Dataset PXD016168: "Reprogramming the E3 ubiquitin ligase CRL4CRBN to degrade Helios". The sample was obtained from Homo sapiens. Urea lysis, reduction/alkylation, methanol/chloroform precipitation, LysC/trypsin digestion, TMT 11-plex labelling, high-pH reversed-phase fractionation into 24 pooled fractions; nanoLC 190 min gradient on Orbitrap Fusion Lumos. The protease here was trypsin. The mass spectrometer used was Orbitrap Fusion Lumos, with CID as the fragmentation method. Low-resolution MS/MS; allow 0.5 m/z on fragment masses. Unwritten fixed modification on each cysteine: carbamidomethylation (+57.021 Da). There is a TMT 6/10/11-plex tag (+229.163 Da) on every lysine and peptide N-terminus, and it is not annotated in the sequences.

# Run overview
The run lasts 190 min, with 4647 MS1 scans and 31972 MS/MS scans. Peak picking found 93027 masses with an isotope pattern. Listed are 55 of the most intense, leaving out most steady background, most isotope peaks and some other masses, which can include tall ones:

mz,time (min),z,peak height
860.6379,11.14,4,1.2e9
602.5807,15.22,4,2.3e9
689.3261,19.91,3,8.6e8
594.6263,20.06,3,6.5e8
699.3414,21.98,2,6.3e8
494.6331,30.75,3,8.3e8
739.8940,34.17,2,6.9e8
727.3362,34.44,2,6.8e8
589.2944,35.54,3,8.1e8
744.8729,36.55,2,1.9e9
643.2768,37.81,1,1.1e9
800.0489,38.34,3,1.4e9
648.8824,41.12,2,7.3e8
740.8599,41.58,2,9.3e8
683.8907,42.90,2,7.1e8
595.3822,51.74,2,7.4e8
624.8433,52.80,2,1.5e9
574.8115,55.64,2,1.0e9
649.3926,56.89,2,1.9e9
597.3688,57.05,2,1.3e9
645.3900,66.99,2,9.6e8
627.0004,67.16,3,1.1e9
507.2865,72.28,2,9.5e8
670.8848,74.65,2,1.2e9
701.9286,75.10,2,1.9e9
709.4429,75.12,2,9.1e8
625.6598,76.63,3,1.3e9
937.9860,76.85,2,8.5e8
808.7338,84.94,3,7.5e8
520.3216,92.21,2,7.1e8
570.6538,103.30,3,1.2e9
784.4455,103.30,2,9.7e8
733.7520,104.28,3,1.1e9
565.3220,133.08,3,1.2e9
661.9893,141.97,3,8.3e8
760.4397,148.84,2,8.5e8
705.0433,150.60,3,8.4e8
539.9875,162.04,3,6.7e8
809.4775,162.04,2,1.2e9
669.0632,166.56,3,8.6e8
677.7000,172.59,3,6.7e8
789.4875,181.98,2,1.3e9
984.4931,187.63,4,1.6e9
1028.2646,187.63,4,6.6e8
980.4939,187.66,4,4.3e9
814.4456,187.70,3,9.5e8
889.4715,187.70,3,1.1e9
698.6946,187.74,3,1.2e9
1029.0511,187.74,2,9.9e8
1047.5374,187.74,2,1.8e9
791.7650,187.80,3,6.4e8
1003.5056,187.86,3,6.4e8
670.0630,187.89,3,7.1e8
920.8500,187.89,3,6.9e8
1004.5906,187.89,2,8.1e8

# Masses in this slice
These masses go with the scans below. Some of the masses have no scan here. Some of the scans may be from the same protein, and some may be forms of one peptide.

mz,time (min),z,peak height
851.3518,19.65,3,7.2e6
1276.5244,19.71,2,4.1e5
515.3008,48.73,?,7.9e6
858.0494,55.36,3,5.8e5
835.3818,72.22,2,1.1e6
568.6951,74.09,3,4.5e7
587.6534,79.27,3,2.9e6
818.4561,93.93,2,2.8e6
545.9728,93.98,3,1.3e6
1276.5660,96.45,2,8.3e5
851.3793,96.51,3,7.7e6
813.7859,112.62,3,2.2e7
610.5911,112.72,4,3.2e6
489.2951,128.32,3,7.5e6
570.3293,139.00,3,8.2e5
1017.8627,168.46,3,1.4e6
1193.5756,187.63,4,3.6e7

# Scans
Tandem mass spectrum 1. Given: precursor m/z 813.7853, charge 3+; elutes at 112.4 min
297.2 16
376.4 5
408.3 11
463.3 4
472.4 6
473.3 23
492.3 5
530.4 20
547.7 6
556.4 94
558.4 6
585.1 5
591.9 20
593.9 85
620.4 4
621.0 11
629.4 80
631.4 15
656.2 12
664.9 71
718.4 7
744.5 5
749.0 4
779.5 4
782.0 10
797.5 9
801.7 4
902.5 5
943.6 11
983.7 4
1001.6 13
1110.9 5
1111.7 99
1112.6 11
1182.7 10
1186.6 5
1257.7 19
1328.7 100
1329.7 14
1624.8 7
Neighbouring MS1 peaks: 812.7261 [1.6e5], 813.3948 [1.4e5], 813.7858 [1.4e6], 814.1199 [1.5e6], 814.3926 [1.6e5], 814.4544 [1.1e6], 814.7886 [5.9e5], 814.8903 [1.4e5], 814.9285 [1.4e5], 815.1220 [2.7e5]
Proposed sequence: WTNLGTVNAAAPAQPSTGPK - firm, 99%
Protein: Amyloid beta A4 precursor protein-binding family B member 1-interacting protein (APBB1IP, Q7Z5R6)
Assignments:
- 1328.7: b11+
- 1111.7: y9+
- 556.4: y9++
- 593.9: b9++
- 629.4: b10++
- 664.9: b11++
- 473.3: y2+
- 591.9: y10++
- 530.4: y3+
- 1257.7: b10+
- 631.4: y4+
- 1329.7: b11+ 13C
- 1001.6: b7+
- 408.3: y6++
- 943.6: y7+
- 1112.6: y9+ 13C
- 1182.7: y10+
- 797.5: y6-H2O+
- 1624.8: b14+
- 718.4: y5+
- 472.4: y7++
- 558.4: b8++
- 744.5: b4+
- 902.5: b6+
- 376.4: y1+
- 1186.6: b9+
- 983.7: b7-H2O+
- 620.4: b10-H2O++
- 749.0: b13++
- 801.7: b5+

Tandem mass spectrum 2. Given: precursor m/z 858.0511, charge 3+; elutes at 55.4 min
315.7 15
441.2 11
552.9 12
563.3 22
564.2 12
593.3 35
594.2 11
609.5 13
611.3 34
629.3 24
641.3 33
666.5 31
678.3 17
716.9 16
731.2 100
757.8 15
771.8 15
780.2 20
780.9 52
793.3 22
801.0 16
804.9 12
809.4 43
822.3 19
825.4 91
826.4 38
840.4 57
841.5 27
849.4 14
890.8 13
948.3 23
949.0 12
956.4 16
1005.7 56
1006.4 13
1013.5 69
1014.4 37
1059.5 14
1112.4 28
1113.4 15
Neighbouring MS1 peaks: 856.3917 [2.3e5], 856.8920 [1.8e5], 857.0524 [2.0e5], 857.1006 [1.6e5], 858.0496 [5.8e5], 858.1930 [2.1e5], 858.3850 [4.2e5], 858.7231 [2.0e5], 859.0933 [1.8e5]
Proposed sequence: REDEEESLNEVGYDDIGGCR[+0.9840] - tentative, 45%
Protein: Transitional endoplasmic reticulum ATPase (VCP, P55072), if the peptide is right
Assignments:
- 731.2: b10++
- 1013.5: y9+
- 1005.7: b15++
- 809.4: b12++
- 1014.4: y9+ 13C
- 666.5: b9++
- 1112.4: y10+
- 948.3: b14++
- 793.3: y7+
- 563.3: y5+
- 678.3: y6+
- 956.4: y8+
- 1113.4: y10+ 13C
- 315.7: b3++
- 890.8: b13++
- 609.5: b8++
- 552.9: b7++

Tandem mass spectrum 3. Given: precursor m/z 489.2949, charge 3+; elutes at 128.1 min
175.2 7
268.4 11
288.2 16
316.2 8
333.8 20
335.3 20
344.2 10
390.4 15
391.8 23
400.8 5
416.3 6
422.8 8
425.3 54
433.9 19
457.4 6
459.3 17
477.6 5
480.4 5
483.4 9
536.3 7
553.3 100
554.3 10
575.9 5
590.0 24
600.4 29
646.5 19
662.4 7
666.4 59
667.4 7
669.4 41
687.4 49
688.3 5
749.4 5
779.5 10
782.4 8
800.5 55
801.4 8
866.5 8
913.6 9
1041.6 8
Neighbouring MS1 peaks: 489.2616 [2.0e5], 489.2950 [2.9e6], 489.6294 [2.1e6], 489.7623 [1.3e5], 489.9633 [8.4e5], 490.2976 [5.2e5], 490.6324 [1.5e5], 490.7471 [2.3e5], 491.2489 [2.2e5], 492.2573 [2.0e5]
Proposed sequence: EGALSLLQHLR - firm, 99%
Protein: Ethanolamine kinase 1 (ETNK1, Q9HBU6)
Assignments:
- 553.3: y4+
- 666.4: y5+
- 800.5: b6+
- 425.3: y3+
- 687.4: b5+
- 669.4: b5-H2O+
- 600.4: b4+
- 590.0: b9++
- 391.8: b6-H2O++
- 335.3: b5-H2O++
- 333.8: y5++
- 646.5: b10++
- 433.9: y7++
- 459.3: a3+
- 288.2: y2+
- 390.4: y6++
- 344.2: b5++
- 779.5: y6+
- 483.4: precursor-H2O+++
- 913.6: b7+
- 866.5: y7+
- 1041.6: b8+
- 782.4: b6-H2O+
- 801.4: b6+ 13C
- 536.3: y4-NH3+
- 667.4: y5+ 13C
- 175.2: y1+
- 416.3: b2+
- 457.4: b7++
- 688.3: b5+ 13C
- 400.8: b6++

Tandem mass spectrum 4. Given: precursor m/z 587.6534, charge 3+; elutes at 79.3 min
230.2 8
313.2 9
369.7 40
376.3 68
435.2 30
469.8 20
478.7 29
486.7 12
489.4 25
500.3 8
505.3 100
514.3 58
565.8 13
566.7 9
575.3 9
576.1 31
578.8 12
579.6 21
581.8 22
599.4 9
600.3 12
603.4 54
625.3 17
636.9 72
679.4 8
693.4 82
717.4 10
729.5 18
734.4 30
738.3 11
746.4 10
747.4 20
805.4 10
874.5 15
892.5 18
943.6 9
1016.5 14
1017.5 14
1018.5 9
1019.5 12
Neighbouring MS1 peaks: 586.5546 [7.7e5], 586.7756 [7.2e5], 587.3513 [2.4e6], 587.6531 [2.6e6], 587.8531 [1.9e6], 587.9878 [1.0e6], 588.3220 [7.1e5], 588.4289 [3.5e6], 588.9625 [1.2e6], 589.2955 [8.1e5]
Proposed sequence: EEHLMSAMNIK - firm, 99%
Protein: Polyhomeotic-like protein 1 (PHC1, P78364)
Assignments:
- 505.3: b7-H2O++
- 693.4: b10++
- 636.9: b9++
- 376.3: y1+
- 514.3: b7++
- 603.4: y3+
- 369.7: b4++
- 734.4: y4+
- 435.2: b5++
- 478.7: b6++
- 489.4: y2+
- 581.8: precursor-H2O+++
- 579.6: b8++
- 469.8: b6-H2O++
- 892.5: y6+
- 625.3: b3+
- 874.5: y6-H2O+
- 738.3: b4+
- 717.4: y4-NH3+
- 805.4: y5+
- 313.2: b3++

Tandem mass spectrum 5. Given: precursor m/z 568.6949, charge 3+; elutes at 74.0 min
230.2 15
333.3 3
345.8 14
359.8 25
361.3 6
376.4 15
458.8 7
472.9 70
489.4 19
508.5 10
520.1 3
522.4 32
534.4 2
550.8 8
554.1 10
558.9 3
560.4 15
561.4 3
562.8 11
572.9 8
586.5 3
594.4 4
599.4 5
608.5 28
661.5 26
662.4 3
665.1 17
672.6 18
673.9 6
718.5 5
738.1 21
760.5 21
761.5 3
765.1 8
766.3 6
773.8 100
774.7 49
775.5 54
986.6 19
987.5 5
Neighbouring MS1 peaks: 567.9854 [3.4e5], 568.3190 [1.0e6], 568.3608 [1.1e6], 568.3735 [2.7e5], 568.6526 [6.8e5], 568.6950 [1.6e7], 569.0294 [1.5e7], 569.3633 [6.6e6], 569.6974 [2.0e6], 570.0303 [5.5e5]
Proposed sequence: MKPEVTALK - firm, 99%
Protein: Ethanolamine kinase 1 (ETNK1, Q9HBU6)
Assignments:
- 472.9: b4++
- 522.4: b5++
- 608.5: b7++
- 661.5: y4+
- 359.8: b2++
- 760.5: y5+
- 986.6: y7+
- 489.4: y2+
- 672.6: y8++
- 665.1: b8++
- 560.4: y3+
- 376.4: y1+
- 562.8: precursor-H2O+++
- 572.9: b6++
- 361.3: b1+
- 599.4: b7-H2O++
- 718.5: b2+
- 987.5: y7+ 13C
- 662.4: y4+ 13C
- 761.5: y5+ 13C
- 333.3: a1+
- 561.4: y3+ 13C

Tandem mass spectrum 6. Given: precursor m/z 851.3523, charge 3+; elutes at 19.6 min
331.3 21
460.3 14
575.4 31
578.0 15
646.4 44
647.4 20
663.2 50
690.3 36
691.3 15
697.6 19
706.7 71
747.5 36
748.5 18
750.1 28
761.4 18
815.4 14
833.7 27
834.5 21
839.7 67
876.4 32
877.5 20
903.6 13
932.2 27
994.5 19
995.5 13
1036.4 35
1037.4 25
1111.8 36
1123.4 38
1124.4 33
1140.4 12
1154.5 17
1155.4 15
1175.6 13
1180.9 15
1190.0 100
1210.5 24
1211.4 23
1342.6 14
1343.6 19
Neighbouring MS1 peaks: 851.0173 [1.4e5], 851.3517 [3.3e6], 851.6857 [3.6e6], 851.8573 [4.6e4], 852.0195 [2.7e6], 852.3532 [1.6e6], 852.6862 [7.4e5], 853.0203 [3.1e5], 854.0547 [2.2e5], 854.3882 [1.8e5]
Proposed sequence: ESSITSCCSTSSCDADDEGVR - firm, 99%
Protein: Leucine carboxyl methyltransferase 1 (LCMT1, Q9UIC8)
Assignments:
- 1190.0: b20++
- 706.7: b11-H2O++
- 663.2: b10-H2O++
- 646.4: b4+
- 1123.4: y10+
- 747.5: b5+
- 1111.8: b18++
- 690.3: y6+
- 1036.4: y9+
- 1124.4: y10+ 13C
- 876.4: y8+
- 575.4: y5+
- 750.1: b12-H2O++
- 932.2: b15++
- 1037.4: y9+ 13C
- 1210.5: y11+
- 331.3: y3+
- 877.5: y8+ 13C
- 647.4: b4+ 13C
- 994.5: b7+
- 761.4: y7+
- 748.5: b5+ 13C
- 1154.5: b8+
- 578.0: b8++
- 691.3: y6+ 13C
- 1155.4: b8+ 13C
- 1342.6: b10+
- 460.3: y4+
- 995.5: b7+ 13C
- 903.6: y16++
- 1140.4: b19++

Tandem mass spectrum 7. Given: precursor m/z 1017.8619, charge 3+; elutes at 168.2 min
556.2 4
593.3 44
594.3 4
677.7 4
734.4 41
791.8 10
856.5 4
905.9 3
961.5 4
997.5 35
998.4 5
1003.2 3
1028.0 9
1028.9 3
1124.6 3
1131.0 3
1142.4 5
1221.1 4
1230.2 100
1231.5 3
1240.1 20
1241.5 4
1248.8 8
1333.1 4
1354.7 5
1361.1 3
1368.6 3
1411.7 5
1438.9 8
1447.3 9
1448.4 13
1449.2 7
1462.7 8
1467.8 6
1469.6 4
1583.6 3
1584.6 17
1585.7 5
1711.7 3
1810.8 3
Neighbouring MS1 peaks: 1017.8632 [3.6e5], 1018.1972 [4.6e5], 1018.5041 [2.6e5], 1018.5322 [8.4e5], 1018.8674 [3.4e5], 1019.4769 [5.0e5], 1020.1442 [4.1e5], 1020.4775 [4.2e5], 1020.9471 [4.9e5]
Proposed sequence: TFDPTTSYVVEDLKPNTEYAFR - firm, 99%
Protein: Receptor-type tyrosine-protein phosphatase S (PTPRS, Q13332)
Assignments:
- 1230.2: y19++
- 593.3: b3+
- 734.4: y10++
- 997.5: y8+
- 1240.1: b18-NH3++ or b18-H2O++
- 1584.6: b12+
- 791.8: y11++
- 1028.0: b14++ or y15-H2O++
- 1248.8: b18++
- 1467.8: y10+
- 1354.7: y9+
- 998.4: y8+ 13C
- 1585.7: b12+ 13C
- 1142.4: b8+
- 1469.6: b11+
- 1221.1: y19-H2O++
- 556.2: y4+
- 1241.5: b9+
- 961.5: b7-H2O+
- 594.3: b3+ 13C
- 856.5: y12++
- 905.9: y13++
- 1711.7: y12+
- 1131.0: y17++
- 1810.8: y13+
- 1361.1: y21++

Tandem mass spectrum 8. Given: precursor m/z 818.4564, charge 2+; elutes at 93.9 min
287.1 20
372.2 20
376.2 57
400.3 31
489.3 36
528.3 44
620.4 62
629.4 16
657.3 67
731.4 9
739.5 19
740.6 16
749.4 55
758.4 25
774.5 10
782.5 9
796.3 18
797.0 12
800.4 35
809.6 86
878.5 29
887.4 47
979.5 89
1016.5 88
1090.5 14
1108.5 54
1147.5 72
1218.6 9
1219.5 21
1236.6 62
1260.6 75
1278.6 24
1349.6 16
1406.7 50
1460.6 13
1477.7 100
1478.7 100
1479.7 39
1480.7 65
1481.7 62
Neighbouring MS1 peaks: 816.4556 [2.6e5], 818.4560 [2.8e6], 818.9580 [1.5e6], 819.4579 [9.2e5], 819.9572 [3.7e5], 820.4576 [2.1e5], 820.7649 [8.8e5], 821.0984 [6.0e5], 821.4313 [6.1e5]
Proposed sequence: GIQETEEMLK - firm, 99%
Protein: Mitochondrial ubiquitin ligase activator of NFKB 1 (MUL1, Q969V5)
Assignments:
- 979.5: y6+
- 1016.5: b7+
- 809.6: precursor-H2O++
- 1260.6: b9+
- 1147.5: b8+
- 657.3: b4+
- 1236.6: y8+
- 620.4: y3+
- 376.2: y1+
- 749.4: y4+
- 1108.5: y7+
- 887.4: b6+
- 528.3: b3+
- 489.3: y2+
- 400.3: b2+
- 878.5: y5+
- 758.4: b5+
- 1219.5: y8-NH3+
- 372.2: a2+
- 287.1: b1+
- 629.4: a4+
- 1349.6: y9+
- 1090.5: y7-H2O+
- 1218.6: y8-H2O+
- 731.4: y4-H2O+

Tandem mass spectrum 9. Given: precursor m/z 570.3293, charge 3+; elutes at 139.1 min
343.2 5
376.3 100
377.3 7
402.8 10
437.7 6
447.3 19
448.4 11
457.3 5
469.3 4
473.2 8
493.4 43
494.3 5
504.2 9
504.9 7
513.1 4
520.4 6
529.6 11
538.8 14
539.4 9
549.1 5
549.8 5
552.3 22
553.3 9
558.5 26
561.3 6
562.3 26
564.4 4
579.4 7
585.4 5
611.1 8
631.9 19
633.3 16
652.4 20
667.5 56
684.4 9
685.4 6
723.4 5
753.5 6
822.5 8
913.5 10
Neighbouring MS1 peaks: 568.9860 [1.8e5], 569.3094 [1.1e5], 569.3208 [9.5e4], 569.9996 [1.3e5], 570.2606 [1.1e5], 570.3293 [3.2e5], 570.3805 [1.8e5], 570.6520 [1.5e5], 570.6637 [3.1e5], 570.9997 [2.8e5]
Proposed sequence: LPVITCYADAK - firm, 99%
Protein: Protein RRP5 homolog (PDCD11, Q14690)
Assignments:
- 376.3: y1+
- 667.5: b10++
- 562.3: y3+
- 652.4: b4+
- 631.9: b9++
- 447.3: y2+
- 633.3: y4+
- 538.8: b7++
- 529.6: y7++ or b7-H2O++
- 913.5: b6+
- 539.4: b3+
- 753.5: b5+
- 457.3: b6++
- 343.2: b1+

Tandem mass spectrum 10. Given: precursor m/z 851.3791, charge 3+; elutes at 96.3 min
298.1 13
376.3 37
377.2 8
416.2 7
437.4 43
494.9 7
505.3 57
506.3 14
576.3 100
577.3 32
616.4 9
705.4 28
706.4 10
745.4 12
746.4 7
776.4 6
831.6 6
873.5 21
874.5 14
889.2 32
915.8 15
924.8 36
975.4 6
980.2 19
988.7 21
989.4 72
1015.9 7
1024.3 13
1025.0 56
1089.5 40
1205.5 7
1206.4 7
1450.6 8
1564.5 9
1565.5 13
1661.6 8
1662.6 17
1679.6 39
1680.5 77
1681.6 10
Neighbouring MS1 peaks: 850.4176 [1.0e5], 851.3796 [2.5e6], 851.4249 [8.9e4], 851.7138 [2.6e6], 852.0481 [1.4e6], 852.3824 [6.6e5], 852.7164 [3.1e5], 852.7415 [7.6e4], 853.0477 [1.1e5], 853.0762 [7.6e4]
Proposed sequence: WSLEDDDDDEDDPAEAEK - firm, 99%
Protein: Probable ATP-dependent RNA helicase DDX46 (DDX46, Q7L014)
Assignments:
- 576.3: y3+
- 989.4: b15++
- 505.3: y2+
- 437.4: y6++
- 1679.6: b12+
- 376.3: y1+
- 924.8: b14++
- 889.2: b13++
- 577.3: y3+ 13C
- 705.4: y4+
- 873.5: y6+
- 980.2: b15-H2O++
- 915.8: b14-H2O++ or b14-NH3++
- 506.3: y2+ 13C
- 874.5: y6+ 13C
- 1024.3: b16++
- 745.4: b4+
- 706.4: y4+ 13C
- 616.4: b3+
- 1564.5: b11+
- 377.2: y1+ 13C
- 1661.6: b12-H2O+
- 494.9: y7++
- 746.4: b4+ 13C
- 416.2: b1+
- 1205.5: b8+
- 975.4: b6+
- 776.4: y5+

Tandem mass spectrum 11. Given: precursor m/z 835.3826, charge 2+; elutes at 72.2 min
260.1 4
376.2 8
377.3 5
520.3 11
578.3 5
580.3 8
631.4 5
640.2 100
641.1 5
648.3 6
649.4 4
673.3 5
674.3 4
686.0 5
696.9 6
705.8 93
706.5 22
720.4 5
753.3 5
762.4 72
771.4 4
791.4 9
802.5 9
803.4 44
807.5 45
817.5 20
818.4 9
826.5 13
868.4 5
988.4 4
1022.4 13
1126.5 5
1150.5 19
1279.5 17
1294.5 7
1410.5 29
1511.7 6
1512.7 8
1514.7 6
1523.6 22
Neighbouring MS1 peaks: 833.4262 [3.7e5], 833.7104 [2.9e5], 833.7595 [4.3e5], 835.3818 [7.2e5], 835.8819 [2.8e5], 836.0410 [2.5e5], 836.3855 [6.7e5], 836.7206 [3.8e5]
Proposed sequence: QEQEDYQEMLQ - firm, 99%
Protein: Regulator of nonsense transcripts 2 (UPF2, Q9HAU5)
Assignments:
- 1410.5: b9+
- 1523.6: b10+
- 1150.5: b7+
- 1279.5: b8+
- 1022.4: b6+
- 826.5: precursor-H2O++
- 520.3: y4+
- 1294.5: y10-H2O+
- 648.3: y5+
- 260.1: y2+

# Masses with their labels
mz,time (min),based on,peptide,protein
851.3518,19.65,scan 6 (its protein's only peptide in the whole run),ESSITSCCSTSSCDADDEGVR,LCMT1 (rests on one peptide)
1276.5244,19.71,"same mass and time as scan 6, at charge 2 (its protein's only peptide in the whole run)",ESSITSCCSTSSCDADDEGVR,LCMT1 (rests on one peptide)
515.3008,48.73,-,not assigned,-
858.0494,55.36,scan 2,REDEEESLNEVGYDDIGGCR[+0.9840] (only a guess),"VCP, if the peptide is right"
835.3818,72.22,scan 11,QEQEDYQEMLQ,UPF2
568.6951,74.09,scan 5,MKPEVTALK,ETNK1
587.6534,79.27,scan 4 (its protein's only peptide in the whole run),EEHLMSAMNIK,PHC1 (rests on one peptide)
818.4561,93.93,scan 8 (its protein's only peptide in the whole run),GIQETEEMLK,MUL1 (rests on one peptide)
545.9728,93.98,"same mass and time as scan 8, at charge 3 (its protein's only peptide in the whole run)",GIQETEEMLK,MUL1 (rests on one peptide)
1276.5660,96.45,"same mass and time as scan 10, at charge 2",WSLEDDDDDEDDPAEAEK,DDX46
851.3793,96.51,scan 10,WSLEDDDDDEDDPAEAEK,DDX46
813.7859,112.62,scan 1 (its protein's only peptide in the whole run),WTNLGTVNAAAPAQPSTGPK,APBB1IP (rests on one peptide)
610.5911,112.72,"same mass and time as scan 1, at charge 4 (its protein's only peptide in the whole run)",WTNLGTVNAAAPAQPSTGPK,APBB1IP (rests on one peptide)
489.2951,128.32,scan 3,EGALSLLQHLR,ETNK1
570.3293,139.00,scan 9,LPVITCYADAK,PDCD11
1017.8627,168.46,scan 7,TFDPTTSYVVEDLKPNTEYAFR,PTPRS
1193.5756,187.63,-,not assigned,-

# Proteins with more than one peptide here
- Scans 3 and 5: 2 peptides of Ethanolamine kinase 1 (ETNK1, Q9HBU6). These scans cover residues 120-130 and 441-449 of its 452 residues.